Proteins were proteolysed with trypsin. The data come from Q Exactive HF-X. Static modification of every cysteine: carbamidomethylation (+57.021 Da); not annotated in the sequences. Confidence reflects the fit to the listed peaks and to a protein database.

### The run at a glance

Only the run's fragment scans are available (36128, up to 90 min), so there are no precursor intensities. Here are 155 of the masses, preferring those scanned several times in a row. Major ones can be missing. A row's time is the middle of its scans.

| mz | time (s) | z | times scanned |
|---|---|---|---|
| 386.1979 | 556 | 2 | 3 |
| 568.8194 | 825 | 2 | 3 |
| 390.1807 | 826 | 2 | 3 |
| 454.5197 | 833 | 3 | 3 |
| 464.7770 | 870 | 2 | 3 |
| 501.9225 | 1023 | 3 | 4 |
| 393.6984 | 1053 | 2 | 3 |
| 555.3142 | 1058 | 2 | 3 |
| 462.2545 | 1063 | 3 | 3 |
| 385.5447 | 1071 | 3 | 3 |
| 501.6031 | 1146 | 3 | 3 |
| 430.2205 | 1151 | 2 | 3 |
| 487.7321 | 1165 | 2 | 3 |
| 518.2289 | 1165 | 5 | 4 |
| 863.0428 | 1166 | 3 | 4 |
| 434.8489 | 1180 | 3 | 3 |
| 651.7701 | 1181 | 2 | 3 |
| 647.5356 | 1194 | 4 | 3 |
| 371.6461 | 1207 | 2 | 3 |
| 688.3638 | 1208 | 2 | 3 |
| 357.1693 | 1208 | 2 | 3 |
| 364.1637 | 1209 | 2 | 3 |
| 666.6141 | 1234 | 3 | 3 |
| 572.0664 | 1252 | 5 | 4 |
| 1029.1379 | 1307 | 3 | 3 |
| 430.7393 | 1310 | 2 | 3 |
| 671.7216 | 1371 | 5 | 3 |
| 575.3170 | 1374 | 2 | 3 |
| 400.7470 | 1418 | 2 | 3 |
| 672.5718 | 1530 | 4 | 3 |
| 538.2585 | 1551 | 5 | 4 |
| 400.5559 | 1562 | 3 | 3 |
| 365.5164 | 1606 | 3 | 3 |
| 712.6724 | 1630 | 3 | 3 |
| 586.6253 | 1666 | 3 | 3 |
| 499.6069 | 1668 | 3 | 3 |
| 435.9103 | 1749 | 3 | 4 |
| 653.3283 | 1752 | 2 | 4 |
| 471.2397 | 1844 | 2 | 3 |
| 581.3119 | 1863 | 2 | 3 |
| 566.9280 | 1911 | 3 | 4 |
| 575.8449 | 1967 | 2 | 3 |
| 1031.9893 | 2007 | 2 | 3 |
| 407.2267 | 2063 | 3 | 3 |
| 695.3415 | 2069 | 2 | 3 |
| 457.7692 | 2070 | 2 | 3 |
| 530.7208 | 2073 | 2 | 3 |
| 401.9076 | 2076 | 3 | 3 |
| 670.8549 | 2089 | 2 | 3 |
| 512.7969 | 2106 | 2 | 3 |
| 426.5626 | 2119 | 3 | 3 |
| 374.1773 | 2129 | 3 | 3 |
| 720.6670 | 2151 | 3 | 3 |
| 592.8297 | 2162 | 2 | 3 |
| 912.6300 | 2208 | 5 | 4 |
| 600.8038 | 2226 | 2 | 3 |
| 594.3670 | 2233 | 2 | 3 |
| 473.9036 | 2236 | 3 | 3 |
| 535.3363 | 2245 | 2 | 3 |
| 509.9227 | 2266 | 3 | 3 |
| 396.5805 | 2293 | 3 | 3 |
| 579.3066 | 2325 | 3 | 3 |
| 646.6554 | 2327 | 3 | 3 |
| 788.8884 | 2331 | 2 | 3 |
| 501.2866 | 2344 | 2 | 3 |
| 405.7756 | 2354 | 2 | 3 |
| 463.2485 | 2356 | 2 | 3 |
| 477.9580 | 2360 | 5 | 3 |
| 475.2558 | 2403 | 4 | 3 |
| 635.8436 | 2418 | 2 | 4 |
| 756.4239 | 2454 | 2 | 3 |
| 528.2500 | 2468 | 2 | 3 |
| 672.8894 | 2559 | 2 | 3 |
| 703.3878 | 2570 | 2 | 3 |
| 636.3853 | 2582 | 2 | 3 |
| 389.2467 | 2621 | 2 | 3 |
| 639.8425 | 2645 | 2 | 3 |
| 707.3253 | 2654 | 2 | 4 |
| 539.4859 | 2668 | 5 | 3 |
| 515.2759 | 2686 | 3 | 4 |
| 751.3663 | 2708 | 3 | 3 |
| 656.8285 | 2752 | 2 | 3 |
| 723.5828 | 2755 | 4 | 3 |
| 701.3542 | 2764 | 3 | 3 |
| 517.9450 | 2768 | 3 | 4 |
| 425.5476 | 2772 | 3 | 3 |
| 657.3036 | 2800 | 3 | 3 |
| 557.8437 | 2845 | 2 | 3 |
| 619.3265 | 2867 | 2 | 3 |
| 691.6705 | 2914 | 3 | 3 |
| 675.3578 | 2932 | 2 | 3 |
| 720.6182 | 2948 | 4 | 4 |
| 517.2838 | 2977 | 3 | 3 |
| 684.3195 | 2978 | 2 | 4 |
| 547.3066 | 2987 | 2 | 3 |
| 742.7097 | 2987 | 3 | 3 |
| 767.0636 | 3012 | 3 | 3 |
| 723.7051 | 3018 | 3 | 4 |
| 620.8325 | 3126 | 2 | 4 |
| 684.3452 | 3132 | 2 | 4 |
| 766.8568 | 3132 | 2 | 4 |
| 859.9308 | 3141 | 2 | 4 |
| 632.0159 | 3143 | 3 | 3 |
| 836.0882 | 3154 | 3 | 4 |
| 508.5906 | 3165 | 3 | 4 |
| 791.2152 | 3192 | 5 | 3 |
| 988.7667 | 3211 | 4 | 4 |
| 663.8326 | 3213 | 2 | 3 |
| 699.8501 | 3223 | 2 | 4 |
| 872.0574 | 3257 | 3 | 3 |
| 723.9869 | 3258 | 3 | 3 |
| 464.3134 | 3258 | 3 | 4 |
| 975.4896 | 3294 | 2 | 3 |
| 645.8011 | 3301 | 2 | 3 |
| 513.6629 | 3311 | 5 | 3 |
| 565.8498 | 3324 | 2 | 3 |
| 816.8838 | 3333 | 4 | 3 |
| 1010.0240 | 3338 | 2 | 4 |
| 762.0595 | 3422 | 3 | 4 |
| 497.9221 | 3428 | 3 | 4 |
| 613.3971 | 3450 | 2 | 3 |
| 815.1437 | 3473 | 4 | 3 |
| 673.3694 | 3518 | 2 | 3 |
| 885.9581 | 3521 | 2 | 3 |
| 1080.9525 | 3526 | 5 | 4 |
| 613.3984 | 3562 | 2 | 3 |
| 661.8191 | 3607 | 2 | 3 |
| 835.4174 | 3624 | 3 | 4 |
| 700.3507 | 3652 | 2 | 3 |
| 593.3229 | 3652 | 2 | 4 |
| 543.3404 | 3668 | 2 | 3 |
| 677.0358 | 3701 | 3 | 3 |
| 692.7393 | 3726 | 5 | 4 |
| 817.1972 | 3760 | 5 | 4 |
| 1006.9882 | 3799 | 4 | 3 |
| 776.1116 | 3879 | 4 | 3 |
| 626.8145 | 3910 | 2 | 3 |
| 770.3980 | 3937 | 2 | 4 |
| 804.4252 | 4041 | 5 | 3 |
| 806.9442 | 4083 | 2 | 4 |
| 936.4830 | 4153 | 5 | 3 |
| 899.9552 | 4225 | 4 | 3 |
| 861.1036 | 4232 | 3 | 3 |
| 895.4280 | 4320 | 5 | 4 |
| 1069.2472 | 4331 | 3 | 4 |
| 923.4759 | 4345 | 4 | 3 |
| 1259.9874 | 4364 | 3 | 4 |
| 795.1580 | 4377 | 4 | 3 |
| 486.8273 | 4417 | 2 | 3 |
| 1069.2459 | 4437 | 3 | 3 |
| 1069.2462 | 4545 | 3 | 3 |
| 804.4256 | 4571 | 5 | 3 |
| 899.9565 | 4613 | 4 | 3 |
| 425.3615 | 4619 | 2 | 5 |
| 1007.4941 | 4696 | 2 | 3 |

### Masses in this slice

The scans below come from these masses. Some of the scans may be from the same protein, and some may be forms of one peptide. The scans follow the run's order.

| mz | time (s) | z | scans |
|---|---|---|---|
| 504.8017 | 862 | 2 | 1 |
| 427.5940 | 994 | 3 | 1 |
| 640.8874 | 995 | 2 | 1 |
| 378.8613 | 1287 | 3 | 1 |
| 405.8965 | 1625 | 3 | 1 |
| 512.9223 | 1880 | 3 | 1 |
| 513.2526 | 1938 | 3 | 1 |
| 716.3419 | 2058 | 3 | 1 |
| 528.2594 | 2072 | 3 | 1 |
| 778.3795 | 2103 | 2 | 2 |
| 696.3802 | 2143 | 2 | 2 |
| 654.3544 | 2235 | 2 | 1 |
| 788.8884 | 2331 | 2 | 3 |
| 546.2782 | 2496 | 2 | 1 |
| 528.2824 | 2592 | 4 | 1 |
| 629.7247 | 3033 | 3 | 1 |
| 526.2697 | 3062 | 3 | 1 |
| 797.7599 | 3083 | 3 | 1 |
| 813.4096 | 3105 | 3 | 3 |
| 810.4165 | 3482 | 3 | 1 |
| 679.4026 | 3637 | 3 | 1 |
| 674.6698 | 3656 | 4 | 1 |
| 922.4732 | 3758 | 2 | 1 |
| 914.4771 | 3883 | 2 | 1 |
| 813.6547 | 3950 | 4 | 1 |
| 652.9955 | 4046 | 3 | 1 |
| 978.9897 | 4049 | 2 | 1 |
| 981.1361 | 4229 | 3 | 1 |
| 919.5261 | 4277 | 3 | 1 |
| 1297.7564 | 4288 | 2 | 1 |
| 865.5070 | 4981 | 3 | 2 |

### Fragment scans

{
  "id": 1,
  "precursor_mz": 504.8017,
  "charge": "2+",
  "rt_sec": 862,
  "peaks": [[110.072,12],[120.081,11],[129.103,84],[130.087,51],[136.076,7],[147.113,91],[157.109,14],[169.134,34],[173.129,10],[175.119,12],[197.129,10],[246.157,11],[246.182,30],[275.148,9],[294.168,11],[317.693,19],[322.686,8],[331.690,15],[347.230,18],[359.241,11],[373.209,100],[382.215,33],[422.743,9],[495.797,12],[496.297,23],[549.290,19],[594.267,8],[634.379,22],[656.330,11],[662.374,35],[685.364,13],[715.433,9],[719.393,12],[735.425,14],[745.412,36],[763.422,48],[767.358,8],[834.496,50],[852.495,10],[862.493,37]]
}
Candidate: RHGPTITVK
Match probability: 99%
Also possible: none
Peak annotations: y1 at 147.113, y2 at 246.182, y3 at 347.230, y7 at 715.433, y8 at 852.495, b2 at 294.168, b5 at 549.290, b5^2 at 275.148, b6 at 662.374, b6^2 at 331.690, b7 at 763.422, b7^2 at 382.215, b8 at 862.493, y1-H2O at 129.103, y1-NH3 at 130.087, b6-H2O^2 at 322.686, b7-H2O at 745.412, b7-H2O^2 at 373.209, b8-H2O^2 at 422.743, a6 at 634.379, a7 at 735.425, a8 at 834.496, parent-H2O^2 at 495.797, Imm-H at 110.072

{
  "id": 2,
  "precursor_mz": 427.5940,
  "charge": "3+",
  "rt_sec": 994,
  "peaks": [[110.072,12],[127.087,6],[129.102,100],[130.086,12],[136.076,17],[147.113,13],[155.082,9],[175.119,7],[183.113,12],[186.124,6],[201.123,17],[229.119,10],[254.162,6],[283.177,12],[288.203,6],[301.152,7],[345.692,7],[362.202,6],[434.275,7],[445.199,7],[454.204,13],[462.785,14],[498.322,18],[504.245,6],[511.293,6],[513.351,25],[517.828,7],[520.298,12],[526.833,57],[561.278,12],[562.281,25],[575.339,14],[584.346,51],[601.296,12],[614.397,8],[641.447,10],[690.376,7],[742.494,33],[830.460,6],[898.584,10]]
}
Candidate: LDGPGVTKPLRK
Match probability: 99%
Also possible: none
Peak annotations: y1 at 147.113, y4 at 513.351, y5 at 641.447, y6 at 742.494, y8 at 898.584, y9^2 at 498.322, y10^2 at 526.833, y11^2 at 584.346, b2 at 229.119, y1-H2O at 129.102, y1-NH3 at 130.086, y10-H2O^2 at 517.828, y11-H2O^2 at 575.339, a2 at 201.123, internal GP-CO at 127.087, internal GP at 155.082

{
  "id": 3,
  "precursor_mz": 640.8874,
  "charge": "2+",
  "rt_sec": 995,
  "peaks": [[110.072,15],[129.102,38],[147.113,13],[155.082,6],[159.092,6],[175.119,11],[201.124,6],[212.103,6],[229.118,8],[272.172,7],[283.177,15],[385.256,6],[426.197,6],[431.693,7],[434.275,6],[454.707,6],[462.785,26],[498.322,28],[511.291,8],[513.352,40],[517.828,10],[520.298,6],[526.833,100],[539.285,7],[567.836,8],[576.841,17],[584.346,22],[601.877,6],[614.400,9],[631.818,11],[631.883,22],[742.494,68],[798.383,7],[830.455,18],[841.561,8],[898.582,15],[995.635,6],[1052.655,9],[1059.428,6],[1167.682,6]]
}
Same neutral mass as scan 2, in a different charge state and at about the same time. Recurring here: that scan's b2, y1, y4, y6, y8, y9^2, y10^2 and y11^2.
Candidate: LDGPGVTKPLRK
Match probability: 99%
Also possible: none
Peak annotations: y1 at 147.113, y4 at 513.352, y6 at 742.494, y7 at 841.561, y8 at 898.582, y9 at 995.635, y9^2 at 498.322, y10 at 1052.655, y10^2 at 526.833, y11 at 1167.682, y11^2 at 584.346, b2 at 229.118, b6 at 539.285, b11^2 at 567.836, y1-H2O at 129.102, y10-H2O^2 at 517.828, a2 at 201.124, a6 at 511.291, parent-H2O^2 at 631.883, internal GP at 155.082, internal GPG at 212.103

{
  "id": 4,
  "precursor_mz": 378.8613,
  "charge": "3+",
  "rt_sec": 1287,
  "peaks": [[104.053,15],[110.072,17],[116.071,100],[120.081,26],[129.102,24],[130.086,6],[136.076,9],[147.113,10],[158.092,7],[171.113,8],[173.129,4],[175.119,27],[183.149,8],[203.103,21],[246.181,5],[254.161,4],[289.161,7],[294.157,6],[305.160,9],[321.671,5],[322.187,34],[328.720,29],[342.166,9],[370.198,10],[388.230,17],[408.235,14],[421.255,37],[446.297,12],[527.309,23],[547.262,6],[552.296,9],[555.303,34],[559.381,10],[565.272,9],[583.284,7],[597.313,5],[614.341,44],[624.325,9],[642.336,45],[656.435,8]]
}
Candidate: GVHTTSMVFR
Match probability: 99%
Also possible: none
Peak annotations: y1 at 175.119, y2 at 322.187, y3 at 421.255, y4 at 552.296, b3 at 294.157, b6 at 583.284, y1-NH3 at 158.092, y2-NH3 at 305.160, b6-H2O at 565.272, a2 at 129.102, Imm-M at 104.053, Imm-H at 110.072, Imm-F at 120.081

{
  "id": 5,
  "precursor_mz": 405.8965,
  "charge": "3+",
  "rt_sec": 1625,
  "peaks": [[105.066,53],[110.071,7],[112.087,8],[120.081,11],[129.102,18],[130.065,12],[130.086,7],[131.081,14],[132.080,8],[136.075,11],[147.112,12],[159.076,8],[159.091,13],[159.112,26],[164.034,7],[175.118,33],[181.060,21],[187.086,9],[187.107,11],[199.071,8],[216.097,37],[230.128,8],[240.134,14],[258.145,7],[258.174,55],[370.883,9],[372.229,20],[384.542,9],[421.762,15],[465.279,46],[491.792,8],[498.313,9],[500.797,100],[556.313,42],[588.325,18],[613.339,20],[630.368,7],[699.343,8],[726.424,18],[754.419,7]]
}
Candidate: SQASVLDAIRR
Match probability: 99%
Also possible: none
Peak annotations: y1 at 175.118, y4^2 at 258.174, y5 at 630.368, y6^2 at 372.229, y7^2 at 421.762, y8^2 at 465.279, y9^2 at 500.797, b2 at 216.097, y4-NH3 at 498.313, y5-NH3 at 613.339, y6-NH3 at 726.424, y9-H2O^2 at 491.792, y10-NH3^2 at 556.313, b2-NH3 at 199.071, internal AS-CO at 131.081, internal AS at 159.076, internal SV-CO at 159.112, internal SV at 187.107, internal ASV-H2O at 240.134, internal ASV at 258.145, Imm-R-NH3 at 112.087

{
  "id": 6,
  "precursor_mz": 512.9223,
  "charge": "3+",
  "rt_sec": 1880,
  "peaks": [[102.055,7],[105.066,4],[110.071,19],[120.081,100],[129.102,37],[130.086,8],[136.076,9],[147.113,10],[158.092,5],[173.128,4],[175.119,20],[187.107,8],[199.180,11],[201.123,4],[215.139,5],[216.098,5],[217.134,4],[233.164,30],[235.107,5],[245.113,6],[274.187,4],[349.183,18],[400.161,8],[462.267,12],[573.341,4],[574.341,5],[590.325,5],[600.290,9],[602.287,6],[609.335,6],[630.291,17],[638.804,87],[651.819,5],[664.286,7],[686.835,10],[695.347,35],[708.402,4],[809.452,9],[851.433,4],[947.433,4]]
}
Candidate: FLGD(-h2o)RDFNQLSSR
Match probability: 45%
Also possible: FLGDRD(-h2o)FNQLSSR, probability 45%
These differ only in where the modification sits.
Peak annotations, assuming the first: y1 at 175.119, y3 at 349.183, y4 at 462.267, y5 at 590.325, y7 at 851.433, y11^2 at 638.804, y12^2 at 695.347, b8 at 947.433, y1-NH3 at 158.092, y11-NH3^2 at 630.291, y12-NH3^2 at 686.835, a2 at 233.164, internal LS-CO at 173.128, internal LS at 201.123, Imm-F at 120.081

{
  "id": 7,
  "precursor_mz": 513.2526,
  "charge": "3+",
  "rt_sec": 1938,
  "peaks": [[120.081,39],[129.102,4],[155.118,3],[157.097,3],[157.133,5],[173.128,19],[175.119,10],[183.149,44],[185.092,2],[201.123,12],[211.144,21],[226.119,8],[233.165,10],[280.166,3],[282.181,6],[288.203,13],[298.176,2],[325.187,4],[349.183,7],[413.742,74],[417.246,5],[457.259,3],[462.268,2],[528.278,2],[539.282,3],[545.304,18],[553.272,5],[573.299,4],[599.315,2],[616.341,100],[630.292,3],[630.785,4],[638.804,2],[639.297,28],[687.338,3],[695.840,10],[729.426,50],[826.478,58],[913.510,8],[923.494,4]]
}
Candidate: FLGDRDFN(-nh3)QLSSR
Match probability: 40%
Also possible: FLGDRDFNQ(-nh3)LSSR, probability 30%
These differ only in where the modification sits.
Peak annotations, assuming the first: y1 at 175.119, y3 at 349.183, y4 at 462.268, y6 at 687.338, y9^2 at 553.272, y11^2 at 639.297, y12^2 at 695.840, b11^2 at 638.804, y5-NH3 at 573.299, y11-NH3^2 at 630.785, b11-NH3^2 at 630.292, a2 at 233.165, Imm-F at 120.081

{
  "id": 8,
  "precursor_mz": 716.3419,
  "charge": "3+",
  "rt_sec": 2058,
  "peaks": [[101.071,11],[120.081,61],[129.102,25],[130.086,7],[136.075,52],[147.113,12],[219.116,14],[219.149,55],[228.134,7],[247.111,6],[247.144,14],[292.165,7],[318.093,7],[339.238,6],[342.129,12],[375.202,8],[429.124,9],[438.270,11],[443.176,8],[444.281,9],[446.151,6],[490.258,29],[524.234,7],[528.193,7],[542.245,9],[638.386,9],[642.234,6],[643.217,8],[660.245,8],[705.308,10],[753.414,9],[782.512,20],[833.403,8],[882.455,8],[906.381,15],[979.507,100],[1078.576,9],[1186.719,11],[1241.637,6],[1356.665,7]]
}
Candidate: FVQSDDVDYVPEDTVYKK
Match probability: 99%
Also possible: none
Peak annotations: y1 at 147.113, y3 at 438.270, y5 at 638.386, y6 at 753.414, y7 at 882.455, y8 at 979.507, y8^2 at 490.258, y9 at 1078.576, y10 at 1241.637, y11 at 1356.665, b2 at 247.144, b3 at 375.202, b8 at 906.381, y1-H2O at 129.102, y1-NH3 at 130.086, a2 at 219.149, internal VQ at 228.134, internal YK at 292.165, internal SDD at 318.093, internal PED at 342.129, internal PEDT at 443.176, internal QSDD at 446.151, internal PEDTV at 542.245, internal PEDTVY at 705.308, Imm-Q at 101.071, Imm-F at 120.081, Imm-Y at 136.075

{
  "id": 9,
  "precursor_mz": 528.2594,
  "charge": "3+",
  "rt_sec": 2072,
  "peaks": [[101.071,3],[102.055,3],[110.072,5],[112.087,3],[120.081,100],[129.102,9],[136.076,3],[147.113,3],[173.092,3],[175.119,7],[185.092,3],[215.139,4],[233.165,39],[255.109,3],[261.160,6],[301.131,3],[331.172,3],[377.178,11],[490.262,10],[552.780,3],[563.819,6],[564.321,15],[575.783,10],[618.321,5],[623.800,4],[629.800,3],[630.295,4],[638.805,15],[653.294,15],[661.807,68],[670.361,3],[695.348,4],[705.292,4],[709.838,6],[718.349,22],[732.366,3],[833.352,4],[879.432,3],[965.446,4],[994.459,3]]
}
Candidate: FLGDRDFNQLSS(fo)R
Match probability: 45%
Also possible: FLGDRDFNQLS(fo)SR, probability 45%
These differ only in where the modification sits.
Peak annotations, assuming the first: y1 at 175.119, y3 at 377.178, y4 at 490.262, y5 at 618.321, y6 at 732.366, y7 at 879.432, y8 at 994.459, y9^2 at 575.783, y11^2 at 661.807, y12^2 at 718.349, b2 at 261.160, b8 at 965.446, y11-NH3^2 at 653.294, y12-NH3^2 at 709.838, b11-NH3^2 at 638.805, a2 at 233.165, Imm-Q at 101.071, Imm-R-NH3 at 112.087, Imm-F at 120.081

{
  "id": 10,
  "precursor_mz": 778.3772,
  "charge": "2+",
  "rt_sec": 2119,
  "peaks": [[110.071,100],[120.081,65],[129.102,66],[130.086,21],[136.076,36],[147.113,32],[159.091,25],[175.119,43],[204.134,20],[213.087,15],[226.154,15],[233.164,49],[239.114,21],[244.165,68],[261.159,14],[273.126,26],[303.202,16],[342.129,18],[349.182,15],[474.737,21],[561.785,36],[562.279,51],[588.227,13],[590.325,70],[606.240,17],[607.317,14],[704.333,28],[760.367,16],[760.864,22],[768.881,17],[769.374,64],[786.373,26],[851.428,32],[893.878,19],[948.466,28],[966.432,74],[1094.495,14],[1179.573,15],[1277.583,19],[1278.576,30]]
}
Candidate: FLGDRDFN(deam)QLSSR
Match probability: 99%
Also possible: none
Peak annotations: y1 at 175.119, y3 at 349.182, y5 at 590.325, y9^2 at 562.279, b2 at 261.159, b6 at 704.333, b8 at 966.432, b9 at 1094.495, y11-NH3 at 1278.576, b11-NH3 at 1277.583, a2 at 233.164, parent-H2O^2 at 769.374, Imm-F at 120.081

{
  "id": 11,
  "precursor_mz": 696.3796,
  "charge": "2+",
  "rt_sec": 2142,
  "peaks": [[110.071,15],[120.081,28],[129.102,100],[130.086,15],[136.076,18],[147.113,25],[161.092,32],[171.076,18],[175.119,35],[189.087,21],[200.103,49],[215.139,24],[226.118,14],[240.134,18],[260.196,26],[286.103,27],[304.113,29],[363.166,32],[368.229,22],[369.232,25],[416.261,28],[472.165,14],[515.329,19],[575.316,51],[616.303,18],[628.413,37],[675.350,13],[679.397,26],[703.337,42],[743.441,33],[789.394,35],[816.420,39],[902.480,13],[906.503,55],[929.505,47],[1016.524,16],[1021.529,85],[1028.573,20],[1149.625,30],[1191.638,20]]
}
Candidate: LEKDYDLVGALR
Match probability: 99%
Also possible: none
Peak annotations: y1 at 175.119, y4 at 416.261, y5 at 515.329, y6 at 628.413, y7 at 743.441, y8 at 906.503, y9 at 1021.529, y10 at 1149.625, y10^2 at 575.316, a2 at 215.139, Imm-Y at 136.076
Probable second peptide in the scan: AQYVLISPEAGSR, charge 2, m/z 695.87; its peaks: b2 at 200.103, b3 at 363.166, y6 at 616.303, y7 at 703.337, y8 at 816.420, y9 at 929.505, y10 at 1028.573, y11 at 1191.638

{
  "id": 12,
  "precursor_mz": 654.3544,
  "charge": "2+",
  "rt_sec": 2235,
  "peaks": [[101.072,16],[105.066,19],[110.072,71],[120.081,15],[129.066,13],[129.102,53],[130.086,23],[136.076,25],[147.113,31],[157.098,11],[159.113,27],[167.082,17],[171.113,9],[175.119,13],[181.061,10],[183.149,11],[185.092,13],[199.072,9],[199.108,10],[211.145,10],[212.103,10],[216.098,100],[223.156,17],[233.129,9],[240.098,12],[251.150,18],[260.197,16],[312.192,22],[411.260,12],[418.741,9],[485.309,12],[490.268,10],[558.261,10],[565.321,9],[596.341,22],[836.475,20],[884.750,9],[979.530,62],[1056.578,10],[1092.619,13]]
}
Candidate: SQLPTIMDFKK
Match probability: 90%
Also possible: none
Peak annotations: y1 at 147.113, y8 at 979.530, y8^2 at 490.268, y9 at 1092.619, b2 at 216.098, y1-H2O at 129.102, y1-NH3 at 130.086, b2-NH3 at 199.072, internal LPT at 312.192, internal PTIMD at 558.261, Imm-Q at 101.072, Imm-F at 120.081

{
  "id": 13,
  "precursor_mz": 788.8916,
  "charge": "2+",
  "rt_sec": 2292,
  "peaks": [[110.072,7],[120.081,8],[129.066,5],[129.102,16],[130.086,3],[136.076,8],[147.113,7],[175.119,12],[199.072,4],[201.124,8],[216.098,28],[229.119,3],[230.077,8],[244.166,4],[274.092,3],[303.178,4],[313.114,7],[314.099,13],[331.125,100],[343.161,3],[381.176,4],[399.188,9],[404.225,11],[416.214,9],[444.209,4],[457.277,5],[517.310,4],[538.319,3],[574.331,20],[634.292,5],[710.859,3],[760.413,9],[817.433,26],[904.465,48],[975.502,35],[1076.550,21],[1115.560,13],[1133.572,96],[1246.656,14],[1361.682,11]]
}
Candidate: TNDIGTASGWGLTQR
Match probability: 99%
Also possible: none
Peak annotations: y1 at 175.119, y2 at 303.178, y3 at 404.225, y4 at 517.310, y5 at 574.331, y6 at 760.413, y7 at 817.433, y8 at 904.465, y9 at 975.502, y10 at 1076.550, y11 at 1133.572, y12 at 1246.656, y13 at 1361.682, b2 at 216.098, b3 at 331.125, b4 at 444.209, y11-H2O at 1115.560, b2-NH3 at 199.072, b3-H2O at 313.114, b3-NH3 at 314.099, a4 at 416.214, internal DI-CO at 201.124, internal DI at 229.119, internal ND at 230.077, internal NDI at 343.161

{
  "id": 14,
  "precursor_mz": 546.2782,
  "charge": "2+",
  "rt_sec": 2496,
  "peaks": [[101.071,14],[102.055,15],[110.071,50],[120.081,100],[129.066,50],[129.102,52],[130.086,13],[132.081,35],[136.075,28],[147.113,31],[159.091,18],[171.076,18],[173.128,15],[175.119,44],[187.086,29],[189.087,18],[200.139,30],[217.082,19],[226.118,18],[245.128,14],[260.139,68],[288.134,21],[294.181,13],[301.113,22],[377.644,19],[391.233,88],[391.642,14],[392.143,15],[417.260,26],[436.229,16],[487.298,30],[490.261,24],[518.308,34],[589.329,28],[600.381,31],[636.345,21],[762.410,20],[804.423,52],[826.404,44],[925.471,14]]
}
Candidate: TWGENIPFK
Match probability: 99%
Also possible: none
Peak annotations: y1 at 147.113, y2 at 294.181, y3 at 391.233, y7 at 804.423, b2 at 288.134, y1-H2O at 129.102, y1-NH3 at 130.086, a2 at 260.139, internal GEN at 301.113, Imm-E at 102.055, Imm-F at 120.081, Imm-W at 159.091

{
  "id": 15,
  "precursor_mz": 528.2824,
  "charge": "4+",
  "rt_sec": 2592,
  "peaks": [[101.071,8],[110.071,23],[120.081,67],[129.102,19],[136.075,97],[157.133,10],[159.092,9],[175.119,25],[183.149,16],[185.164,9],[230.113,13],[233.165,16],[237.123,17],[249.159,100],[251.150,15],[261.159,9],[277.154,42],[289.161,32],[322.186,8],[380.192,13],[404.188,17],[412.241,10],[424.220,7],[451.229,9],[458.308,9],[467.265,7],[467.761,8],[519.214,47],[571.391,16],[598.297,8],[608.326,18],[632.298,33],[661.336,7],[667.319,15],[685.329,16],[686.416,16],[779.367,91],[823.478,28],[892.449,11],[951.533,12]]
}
Candidate: LHEAFSPITYQHDLALVR
Match probability: 99%
Also possible: none
Peak annotations: y1 at 175.119, y4 at 458.308, y5 at 571.391, y6 at 686.416, y7 at 823.478, y7^2 at 412.241, y8 at 951.533, y10^2 at 608.326, b2 at 251.150, b3 at 380.192, b4 at 451.229, b5 at 598.297, b6 at 685.329, y8-H2O^2 at 467.265, y8-NH3^2 at 467.761, b6-H2O at 667.319, Imm-Q at 101.071, Imm-H at 110.071, Imm-F at 120.081, Imm-Y at 136.075

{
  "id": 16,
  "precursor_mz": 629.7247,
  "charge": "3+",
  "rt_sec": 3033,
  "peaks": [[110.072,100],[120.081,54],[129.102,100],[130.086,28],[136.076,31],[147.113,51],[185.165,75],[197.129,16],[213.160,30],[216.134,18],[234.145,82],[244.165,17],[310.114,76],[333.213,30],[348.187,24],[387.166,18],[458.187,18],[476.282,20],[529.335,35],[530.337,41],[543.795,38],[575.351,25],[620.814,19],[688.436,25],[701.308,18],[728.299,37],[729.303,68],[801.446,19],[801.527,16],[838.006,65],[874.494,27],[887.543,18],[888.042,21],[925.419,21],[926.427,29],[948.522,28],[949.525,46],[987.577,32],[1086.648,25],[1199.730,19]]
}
Candidate: IVFNRPFLVLIVKNSK
Match probability: 99%
Also possible: none
Peak annotations: y1 at 147.113, y2 at 234.145, y3 at 348.187, y4 at 476.282, y5 at 575.351, y6 at 688.436, y7 at 801.527, y14^2 at 838.006, y15^2 at 887.543, b2 at 213.160, b7 at 874.494, b8 at 987.577, b9 at 1086.648, b10 at 1199.730, y1-H2O at 129.102, y1-NH3 at 130.086, y2-H2O at 216.134, a2 at 185.165, Imm-F at 120.081, y15^2+i at 888.042

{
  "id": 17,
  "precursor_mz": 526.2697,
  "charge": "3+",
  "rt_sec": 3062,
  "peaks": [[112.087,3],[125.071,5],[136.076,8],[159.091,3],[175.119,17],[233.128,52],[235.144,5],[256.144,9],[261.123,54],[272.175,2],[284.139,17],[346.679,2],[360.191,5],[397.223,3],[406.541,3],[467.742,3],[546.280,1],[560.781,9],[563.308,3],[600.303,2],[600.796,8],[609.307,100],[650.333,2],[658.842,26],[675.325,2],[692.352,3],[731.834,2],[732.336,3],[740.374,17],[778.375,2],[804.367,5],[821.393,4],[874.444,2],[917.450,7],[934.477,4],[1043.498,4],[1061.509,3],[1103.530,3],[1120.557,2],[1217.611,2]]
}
Candidate: PYVPWIEETMRR
Match probability: 99%
Also possible: none
Peak annotations: y1 at 175.119, y4 at 563.308, y5 at 692.352, y5^2 at 346.679, y6 at 821.393, y7 at 934.477, y7^2 at 467.742, y8 at 1120.557, y8^2 at 560.781, y9 at 1217.611, y9^2 at 609.307, y9^3 at 406.541, y10^2 at 658.842, y11^2 at 740.374, b2 at 261.123, b3 at 360.191, y4-NH3 at 546.280, y5-NH3 at 675.325, y6-NH3 at 804.367, y7-NH3 at 917.450, y8-NH3 at 1103.530, y9-H2O^2 at 600.303, y9-NH3^2 at 600.796, y10-NH3^2 at 650.333, a2 at 233.128, internal PW-CO at 256.144, internal PW at 284.139, internal PWI at 397.223, Imm-R-NH3 at 112.087, Imm-Y at 136.076, Imm-W at 159.091

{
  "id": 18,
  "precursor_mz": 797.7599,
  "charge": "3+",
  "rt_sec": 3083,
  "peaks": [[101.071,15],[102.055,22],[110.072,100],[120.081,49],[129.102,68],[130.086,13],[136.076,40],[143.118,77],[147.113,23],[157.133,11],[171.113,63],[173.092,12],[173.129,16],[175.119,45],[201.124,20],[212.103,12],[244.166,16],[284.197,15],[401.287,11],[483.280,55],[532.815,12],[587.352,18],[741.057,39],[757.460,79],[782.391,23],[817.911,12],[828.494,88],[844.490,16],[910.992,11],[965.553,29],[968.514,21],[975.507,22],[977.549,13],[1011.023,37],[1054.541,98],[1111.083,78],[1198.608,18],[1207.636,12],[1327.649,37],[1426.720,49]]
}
Candidate: AVLSAEQLRDDEVHAGLGELLR
Match probability: 99%
Also possible: none
Peak annotations: y1 at 175.119, y3 at 401.287, y5 at 587.352, y7 at 757.460, y8 at 828.494, y9 at 965.553, y9^2 at 483.280, y10^2 at 532.815, y16^2 at 910.992, y17^2 at 975.507, y18^2 at 1011.023, y19^2 at 1054.541, y20^2 at 1111.083, y20^3 at 741.057, b2 at 171.113, b3 at 284.197, b11 at 1198.608, b12 at 1327.649, b13 at 1426.720, b14^2 at 782.391, b15^2 at 817.911, a2 at 143.118, internal LS-CO at 173.129, internal LS at 201.124, Imm-Q at 101.071, Imm-E at 102.055, Imm-H at 110.072

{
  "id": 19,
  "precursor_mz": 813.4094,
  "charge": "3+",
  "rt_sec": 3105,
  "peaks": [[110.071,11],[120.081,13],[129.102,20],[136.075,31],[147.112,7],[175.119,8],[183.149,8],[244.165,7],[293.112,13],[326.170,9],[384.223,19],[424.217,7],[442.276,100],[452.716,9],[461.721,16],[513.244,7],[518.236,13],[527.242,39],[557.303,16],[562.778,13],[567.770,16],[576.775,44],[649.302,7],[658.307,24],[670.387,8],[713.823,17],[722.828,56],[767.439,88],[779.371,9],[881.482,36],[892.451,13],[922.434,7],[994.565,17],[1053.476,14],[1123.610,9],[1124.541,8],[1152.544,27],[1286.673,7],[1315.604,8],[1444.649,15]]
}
Candidate: EGALHREEMVYELNPLDPLGR
Match probability: 99%
Also possible: none
Peak annotations: y1 at 175.119, y4 at 442.276, y5 at 557.303, y6 at 670.387, y7 at 767.439, y7^2 at 384.223, y8 at 881.482, y9 at 994.565, y10 at 1123.610, y11 at 1286.673, b8 at 922.434, b8^2 at 461.721, b9 at 1053.476, b9^2 at 527.242, b10 at 1152.544, b10^2 at 576.775, b11 at 1315.604, b11^2 at 658.307, b12 at 1444.649, b12^2 at 722.828, b13^2 at 779.371, b8-H2O^2 at 452.716, b9-H2O^2 at 518.236, b10-H2O^2 at 567.770, b11-H2O^2 at 649.302, b12-H2O^2 at 713.823, internal YE at 293.112, internal PLD at 326.170, Imm-H at 110.071, Imm-Y at 136.075

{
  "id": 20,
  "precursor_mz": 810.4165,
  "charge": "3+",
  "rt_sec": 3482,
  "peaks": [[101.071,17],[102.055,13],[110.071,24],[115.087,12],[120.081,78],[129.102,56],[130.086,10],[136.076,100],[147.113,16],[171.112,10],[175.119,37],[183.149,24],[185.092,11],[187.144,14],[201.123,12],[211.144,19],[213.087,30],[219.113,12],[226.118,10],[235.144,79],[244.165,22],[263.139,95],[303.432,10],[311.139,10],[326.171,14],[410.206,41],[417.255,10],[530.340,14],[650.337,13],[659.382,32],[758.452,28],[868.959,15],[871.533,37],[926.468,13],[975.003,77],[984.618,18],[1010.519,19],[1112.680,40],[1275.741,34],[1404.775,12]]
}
Candidate: VYFAPDGSSTEYGAILVEINKR
Match probability: 99%
Also possible: none
Peak annotations: y1 at 175.119, y3 at 417.255, y4 at 530.340, y5 at 659.382, y6 at 758.452, y7 at 871.533, y8 at 984.618, y10 at 1112.680, y11 at 1275.741, y12 at 1404.775, y16^2 at 868.959, y17^2 at 926.468, y18^2 at 975.003, y19^2 at 1010.519, b2 at 263.139, b3 at 410.206, a2 at 235.144, internal PD-CO at 185.092, internal PD at 213.087, internal FA at 219.113, internal YF at 311.139, Imm-E at 102.055, Imm-F at 120.081, Imm-Y at 136.076

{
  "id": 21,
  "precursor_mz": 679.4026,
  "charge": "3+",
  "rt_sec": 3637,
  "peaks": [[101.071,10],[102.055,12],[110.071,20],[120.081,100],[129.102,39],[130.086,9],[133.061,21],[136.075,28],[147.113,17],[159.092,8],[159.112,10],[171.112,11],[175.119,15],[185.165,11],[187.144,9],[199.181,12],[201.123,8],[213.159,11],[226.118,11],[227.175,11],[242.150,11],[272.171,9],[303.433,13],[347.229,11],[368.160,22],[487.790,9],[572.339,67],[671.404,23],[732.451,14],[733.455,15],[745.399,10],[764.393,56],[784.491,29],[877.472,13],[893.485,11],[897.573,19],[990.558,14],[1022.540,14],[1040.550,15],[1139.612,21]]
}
Candidate: LQLSHNLSFVILVPQTVK
Match probability: 99%
Also possible: none
Peak annotations: y1 at 147.113, y3 at 347.229, y5 at 572.339, y6 at 671.404, y7 at 784.491, y8 at 897.573, b2 at 242.150, b8 at 893.485, b9 at 1040.550, b10 at 1139.612, y1-H2O at 129.102, y1-NH3 at 130.086, b9-H2O at 1022.540, internal VI-CO at 185.165, internal IL-CO at 199.181, internal LS at 201.123, internal VI at 213.159, internal PQ at 226.118, internal IL at 227.175, Imm-Q at 101.071, Imm-H at 110.071, Imm-F at 120.081

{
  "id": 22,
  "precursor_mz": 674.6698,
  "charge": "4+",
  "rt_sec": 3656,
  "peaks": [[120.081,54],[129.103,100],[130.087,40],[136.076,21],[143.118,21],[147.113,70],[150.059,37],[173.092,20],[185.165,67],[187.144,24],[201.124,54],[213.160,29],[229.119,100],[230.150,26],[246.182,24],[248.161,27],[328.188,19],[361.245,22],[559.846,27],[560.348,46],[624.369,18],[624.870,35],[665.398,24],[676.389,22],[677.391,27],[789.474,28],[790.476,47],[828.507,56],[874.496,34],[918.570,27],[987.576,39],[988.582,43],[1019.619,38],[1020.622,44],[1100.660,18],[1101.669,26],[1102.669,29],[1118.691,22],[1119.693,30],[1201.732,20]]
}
Relative to scan 16, this peptide measures about 808.50 Da heavier. Recurring here: that scan's b2, b7, b8 and y1.
Candidate: IVFNRPFLVLIVKNSKHILFLGK
Match probability: 60%
Also possible: none
Peak annotations: y1 at 147.113, y21^3 at 828.507, b2 at 213.160, b7 at 874.496, b8 at 987.576, y1-H2O at 129.103, y1-NH3 at 130.087, y5-NH3 at 560.348, a2 at 185.165, Imm-F at 120.081, b8+i at 988.582

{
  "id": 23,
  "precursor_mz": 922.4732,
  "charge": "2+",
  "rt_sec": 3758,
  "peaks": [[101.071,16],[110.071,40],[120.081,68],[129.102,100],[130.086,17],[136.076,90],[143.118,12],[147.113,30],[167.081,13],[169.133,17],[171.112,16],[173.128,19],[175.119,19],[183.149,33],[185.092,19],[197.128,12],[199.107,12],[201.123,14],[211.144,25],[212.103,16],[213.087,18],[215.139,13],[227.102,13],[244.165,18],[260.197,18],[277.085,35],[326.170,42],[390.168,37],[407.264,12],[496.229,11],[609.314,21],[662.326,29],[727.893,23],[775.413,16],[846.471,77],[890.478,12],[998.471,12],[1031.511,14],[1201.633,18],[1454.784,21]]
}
Candidate: M(ox)ELPNFHIPDNLFLK
Match probability: 90%
Also possible: none
Peak annotations: y1 at 147.113, y2 at 260.197, y3 at 407.264, y7 at 846.471, y12 at 1454.784, y12^2 at 727.893, b2 at 277.085, b3 at 390.168, b8 at 998.471, y1-H2O at 129.102, y1-NH3 at 130.086, b2-CH4SO at 213.087, b3-CH4SO at 326.170, parent-CH4SO^2 at 890.478, internal PNFH at 496.229, internal PNFHI at 609.314, Imm-H at 110.071, Imm-F at 120.081

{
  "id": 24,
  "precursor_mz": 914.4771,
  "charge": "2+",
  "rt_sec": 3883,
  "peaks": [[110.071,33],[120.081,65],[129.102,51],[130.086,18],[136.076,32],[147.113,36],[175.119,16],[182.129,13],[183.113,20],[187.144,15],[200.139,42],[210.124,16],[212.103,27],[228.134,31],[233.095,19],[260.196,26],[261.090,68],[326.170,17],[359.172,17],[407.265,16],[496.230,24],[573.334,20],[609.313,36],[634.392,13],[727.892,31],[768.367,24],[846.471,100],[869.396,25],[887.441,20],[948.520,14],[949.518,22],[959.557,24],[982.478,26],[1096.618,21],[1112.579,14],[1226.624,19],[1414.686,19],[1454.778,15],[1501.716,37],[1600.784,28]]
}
Relative to scan 23, the neutral mass is about 15.99 Da lighter. Shared peaks include scan 23's y1, y2, y3, y7, y12 and y12^2. Shifted by that mass: scan 23's b2 to 261.090, b8 to 982.478.
Candidate: MELPNFHIPDNLFLK
Match probability: 99%
Also possible: none
Peak annotations: y1 at 147.113, y2 at 260.196, y3 at 407.265, y5 at 634.392, y7 at 846.471, y8 at 959.557, y9 at 1096.618, y12 at 1454.778, y12^2 at 727.892, b2 at 261.090, b7 at 869.396, b8 at 982.478, y1-H2O at 129.102, y1-NH3 at 130.086, a2 at 233.095, internal NL-CO at 200.139, internal PN at 212.103, internal NL at 228.134, internal IPD at 326.170, internal PNF at 359.172, internal PNFH at 496.230, internal PNFHI at 609.313, Imm-H at 110.071, Imm-F at 120.081

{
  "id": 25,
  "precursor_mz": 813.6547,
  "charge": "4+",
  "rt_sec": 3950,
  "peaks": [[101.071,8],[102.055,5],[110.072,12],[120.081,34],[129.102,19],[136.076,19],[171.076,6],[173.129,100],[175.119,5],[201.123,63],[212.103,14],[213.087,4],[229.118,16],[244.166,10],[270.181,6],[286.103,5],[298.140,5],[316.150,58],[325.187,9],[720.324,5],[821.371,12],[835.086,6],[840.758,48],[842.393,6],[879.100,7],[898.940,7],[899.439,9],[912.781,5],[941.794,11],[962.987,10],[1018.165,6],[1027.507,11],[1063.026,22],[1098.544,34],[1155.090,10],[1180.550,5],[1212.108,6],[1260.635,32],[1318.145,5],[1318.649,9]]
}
Candidate: SLDLSTDPNLAAEKINRFMQSVTGWNMGR
Match probability: 99%
Also possible: none
Peak annotations: y1 at 175.119, y6 at 720.324, y7 at 821.371, y14^2 at 842.393, y15^2 at 898.940, y16^2 at 962.987, y17^2 at 1027.507, y18^2 at 1063.026, y19^2 at 1098.544, y20^2 at 1155.090, y21^2 at 1212.108, y22^2 at 1260.635, y22^3 at 840.758, y23^2 at 1318.145, y23^3 at 879.100, y24^3 at 912.781, y25^3 at 941.794, b2 at 201.123, b3 at 316.150, b3-H2O at 298.140, a2 at 173.129, internal PN at 212.103, internal DP at 213.087, internal LD at 229.118, internal PNL at 325.187, Imm-Q at 101.071, Imm-E at 102.055, Imm-F at 120.081, y15^2+i at 899.439, y23^2+i at 1318.649

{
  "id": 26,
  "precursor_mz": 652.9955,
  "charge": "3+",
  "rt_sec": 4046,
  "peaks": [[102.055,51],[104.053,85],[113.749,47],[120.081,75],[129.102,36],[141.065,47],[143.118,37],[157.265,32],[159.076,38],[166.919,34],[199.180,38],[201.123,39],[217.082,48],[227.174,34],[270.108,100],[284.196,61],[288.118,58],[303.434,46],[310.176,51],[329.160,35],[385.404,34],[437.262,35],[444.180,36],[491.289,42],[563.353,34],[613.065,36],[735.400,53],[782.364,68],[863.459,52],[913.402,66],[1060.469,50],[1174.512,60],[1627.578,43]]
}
Candidate: ASEVGLLLNFMGFHMYK
Match probability: 90%
Also possible: none
Peak annotations: y2 at 310.176, y6 at 782.364, y7 at 913.402, y8 at 1060.469, y9 at 1174.512, b2 at 159.076, b3 at 288.118, y1-H2O at 129.102, b2-H2O at 141.065, b3-H2O at 270.108, internal LL-CO at 199.180, internal SE at 217.082, internal LL at 227.174, internal GLL at 284.196, Imm-E at 102.055, Imm-M at 104.053, Imm-F at 120.081

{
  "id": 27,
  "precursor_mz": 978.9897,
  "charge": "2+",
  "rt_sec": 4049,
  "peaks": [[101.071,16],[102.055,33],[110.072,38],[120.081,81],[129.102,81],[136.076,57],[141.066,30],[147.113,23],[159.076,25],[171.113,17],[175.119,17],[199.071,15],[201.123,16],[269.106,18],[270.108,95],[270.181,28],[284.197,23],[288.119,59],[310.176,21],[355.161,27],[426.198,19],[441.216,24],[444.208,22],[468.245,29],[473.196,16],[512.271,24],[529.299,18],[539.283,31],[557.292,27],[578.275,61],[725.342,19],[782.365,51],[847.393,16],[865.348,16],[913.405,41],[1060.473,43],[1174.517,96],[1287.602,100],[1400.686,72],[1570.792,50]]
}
The same neutral mass as scan 26, at another charge and at about the same time. The peaks in common include scan 26's b2, b3, y2, y6, y7, y8 and y9.
Candidate: ASEVGLLLNFMGFHMYK
Match probability: 99%
Also possible: none
Peak annotations: y1 at 147.113, y2 at 310.176, y3 at 441.216, y4 at 578.275, y5 at 725.342, y6 at 782.365, y7 at 913.405, y8 at 1060.473, y9 at 1174.517, y10 at 1287.602, y11 at 1400.686, y13 at 1570.792, b2 at 159.076, b3 at 288.119, b5 at 444.208, b6 at 557.292, y1-H2O at 129.102, b2-H2O at 141.066, b3-H2O at 270.108, b5-H2O at 426.198, b6-H2O at 539.283, a6 at 529.299, internal GL at 171.113, internal HM at 269.106, internal VGL at 270.181, internal GLL at 284.197, internal MGFH at 473.196, Imm-E at 102.055, Imm-H at 110.072, Imm-F at 120.081, Imm-Y at 136.076

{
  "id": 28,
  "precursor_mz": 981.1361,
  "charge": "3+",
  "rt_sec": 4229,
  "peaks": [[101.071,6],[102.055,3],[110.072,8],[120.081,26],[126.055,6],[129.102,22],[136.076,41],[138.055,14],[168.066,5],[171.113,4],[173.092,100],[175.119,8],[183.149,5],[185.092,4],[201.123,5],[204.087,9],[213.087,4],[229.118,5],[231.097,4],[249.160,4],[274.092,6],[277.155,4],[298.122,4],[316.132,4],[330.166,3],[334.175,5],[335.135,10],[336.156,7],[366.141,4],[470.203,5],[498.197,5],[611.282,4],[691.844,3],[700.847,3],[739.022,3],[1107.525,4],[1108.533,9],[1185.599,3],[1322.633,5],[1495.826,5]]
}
Candidate: LDTTETEKGPIQSMFFGYLLYGNYPG
Match probability: 60%
Also possible: none
Peak annotations: y2 at 173.092, y3 at 336.156, b2 at 229.118, b3 at 330.166, b11 at 1185.599, b13^2 at 700.847, b13-H2O^2 at 691.844, a2 at 201.123, internal TE-H2O at 213.087, internal TE at 231.097, internal YL-CO at 249.160, internal YL at 277.155, internal GYL at 334.175, internal YGN at 335.135, internal YGNY at 498.197, Imm-Q at 101.071, Imm-E at 102.055, Imm-F at 120.081, Imm-Y at 136.076

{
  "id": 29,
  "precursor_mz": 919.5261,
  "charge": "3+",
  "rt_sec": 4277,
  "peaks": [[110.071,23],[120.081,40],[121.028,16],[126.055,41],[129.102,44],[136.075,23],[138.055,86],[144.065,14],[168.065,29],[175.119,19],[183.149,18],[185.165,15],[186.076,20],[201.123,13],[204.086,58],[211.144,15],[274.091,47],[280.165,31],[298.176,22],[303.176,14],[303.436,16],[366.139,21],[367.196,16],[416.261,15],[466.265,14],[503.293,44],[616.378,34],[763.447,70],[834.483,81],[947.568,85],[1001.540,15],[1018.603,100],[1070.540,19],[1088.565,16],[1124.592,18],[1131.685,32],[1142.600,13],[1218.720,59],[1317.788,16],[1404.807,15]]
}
Candidate: NPNK(hex)NVILSPLSVSIALAFLSLGAR
Match probability: 80%
Also possible: none
Peak annotations: y1 at 175.119, y3 at 303.176, y4 at 416.261, y5 at 503.293, y6 at 616.378, y7 at 763.447, y8 at 834.483, y9 at 947.568, y10 at 1018.603, y11 at 1131.685, y12 at 1218.720, y13 at 1317.788, y14 at 1404.807, b9 at 1142.600, b9-H2O at 1124.592, internal PL-CO at 183.149, internal LS at 201.123, internal PL at 211.144, internal LSP-H2O at 280.165, internal LSP at 298.176, Imm-F at 120.081

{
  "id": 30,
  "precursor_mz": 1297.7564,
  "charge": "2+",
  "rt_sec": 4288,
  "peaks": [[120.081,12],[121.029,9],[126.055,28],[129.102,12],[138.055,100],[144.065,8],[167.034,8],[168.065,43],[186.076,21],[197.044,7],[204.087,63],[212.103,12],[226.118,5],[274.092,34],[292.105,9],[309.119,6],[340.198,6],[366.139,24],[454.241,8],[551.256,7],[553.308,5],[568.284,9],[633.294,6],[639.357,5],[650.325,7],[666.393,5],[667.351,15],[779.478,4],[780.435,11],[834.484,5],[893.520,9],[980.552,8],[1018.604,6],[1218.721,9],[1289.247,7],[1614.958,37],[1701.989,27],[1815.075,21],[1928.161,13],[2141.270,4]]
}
Candidate: NPNKNVILSPLSVSIALAFLSLGAR
Match probability: 90%
Also possible: none
Peak annotations: y8 at 834.484, y10 at 1018.604, y12 at 1218.721, y16 at 1614.958, y17 at 1701.989, y18 at 1815.075, y19 at 1928.161, y21 at 2141.270, b2 at 212.103, b4 at 454.241, b5 at 568.284, b6 at 667.351, b7 at 780.435, b8 at 893.520, b9 at 980.552, b3-NH3 at 309.119, b5-NH3 at 551.256, b6-NH3 at 650.325, a6 at 639.357, parent-NH3^2 at 1289.247, internal PNK at 340.198, internal PNKNV at 553.308, internal PNKNVI at 666.393, Imm-F at 120.081

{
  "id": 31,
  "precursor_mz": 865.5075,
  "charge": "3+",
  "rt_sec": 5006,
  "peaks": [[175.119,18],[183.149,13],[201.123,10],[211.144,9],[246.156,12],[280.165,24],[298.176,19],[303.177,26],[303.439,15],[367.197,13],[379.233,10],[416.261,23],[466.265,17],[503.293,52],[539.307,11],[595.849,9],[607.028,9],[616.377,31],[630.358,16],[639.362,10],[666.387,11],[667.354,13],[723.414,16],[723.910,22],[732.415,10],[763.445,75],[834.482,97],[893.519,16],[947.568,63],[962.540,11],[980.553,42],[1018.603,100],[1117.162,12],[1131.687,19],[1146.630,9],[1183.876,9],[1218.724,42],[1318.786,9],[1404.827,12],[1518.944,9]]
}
The same neutral mass as scan 30, at another charge, but 12 min later. Shared peaks include that scan's b6, b8, b9, y8, y10 and y12.
Candidate: NPNKNVILSPLSVSIALAFLSLGAR
Match probability: 99%
Also possible: none
Peak annotations: y1 at 175.119, y2 at 246.156, y3 at 303.177, y4 at 416.261, y5 at 503.293, y6 at 616.377, y7 at 763.445, y8 at 834.482, y9 at 947.568, y10 at 1018.603, y11 at 1131.687, y12 at 1218.724, y14 at 1404.827, b6 at 667.354, b8 at 893.519, b9 at 980.553, b10^2 at 539.307, b11^2 at 595.849, b12^2 at 639.362, b14^2 at 732.415, b9-H2O at 962.540, b12-H2O^2 at 630.358, b14-H2O^2 at 723.414, internal PL-CO at 183.149, internal LS at 201.123, internal PL at 211.144, internal LSP-H2O at 280.165, internal LSP at 298.176, b14-H2O^2+i at 723.910

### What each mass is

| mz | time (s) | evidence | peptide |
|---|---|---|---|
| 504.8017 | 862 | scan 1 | RHGPTITVK |
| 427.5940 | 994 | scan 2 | LDGPGVTKPLRK |
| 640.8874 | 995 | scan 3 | LDGPGVTKPLRK |
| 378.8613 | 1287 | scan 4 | GVHTTSMVFR |
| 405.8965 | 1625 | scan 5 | SQASVLDAIRR |
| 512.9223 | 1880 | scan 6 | FLGD(-h2o)RDFNQLSSR (site uncertain) |
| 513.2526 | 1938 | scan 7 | FLGDRDFN(-nh3)QLSSR (only a guess) |
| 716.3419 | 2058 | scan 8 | FVQSDDVDYVPEDTVYKK |
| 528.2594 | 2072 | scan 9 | FLGDRDFNQLSS(fo)R (site uncertain) |
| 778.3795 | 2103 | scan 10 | FLGDRDFN(deam)QLSSR |
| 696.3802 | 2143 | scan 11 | LEKDYDLVGALR |
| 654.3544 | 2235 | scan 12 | SQLPTIMDFKK |
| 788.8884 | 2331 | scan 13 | TNDIGTASGWGLTQR |
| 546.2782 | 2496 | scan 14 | TWGENIPFK |
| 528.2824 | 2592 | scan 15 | LHEAFSPITYQHDLALVR |
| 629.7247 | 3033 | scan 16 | IVFNRPFLVLIVKNSK |
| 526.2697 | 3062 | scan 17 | PYVPWIEETMRR |
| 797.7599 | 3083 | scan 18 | AVLSAEQLRDDEVHAGLGELLR |
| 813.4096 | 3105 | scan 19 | EGALHREEMVYELNPLDPLGR |
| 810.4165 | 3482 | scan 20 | VYFAPDGSSTEYGAILVEINKR |
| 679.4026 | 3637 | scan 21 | LQLSHNLSFVILVPQTVK |
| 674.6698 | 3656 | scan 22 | IVFNRPFLVLIVKNSKHILFLGK (uncertain) |
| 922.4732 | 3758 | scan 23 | M(ox)ELPNFHIPDNLFLK |
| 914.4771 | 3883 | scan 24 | MELPNFHIPDNLFLK |
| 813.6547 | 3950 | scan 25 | SLDLSTDPNLAAEKINRFMQSVTGWNMGR |
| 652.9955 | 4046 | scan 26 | ASEVGLLLNFMGFHMYK |
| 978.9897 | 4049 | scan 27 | ASEVGLLLNFMGFHMYK |
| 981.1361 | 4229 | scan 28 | LDTTETEKGPIQSMFFGYLLYGNYPG (uncertain) |
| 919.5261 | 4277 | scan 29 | NPNK(hex)NVILSPLSVSIALAFLSLGAR (uncertain) |
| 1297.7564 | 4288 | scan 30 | NPNKNVILSPLSVSIALAFLSLGAR |
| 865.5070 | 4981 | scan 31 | NPNKNVILSPLSVSIALAFLSLGAR |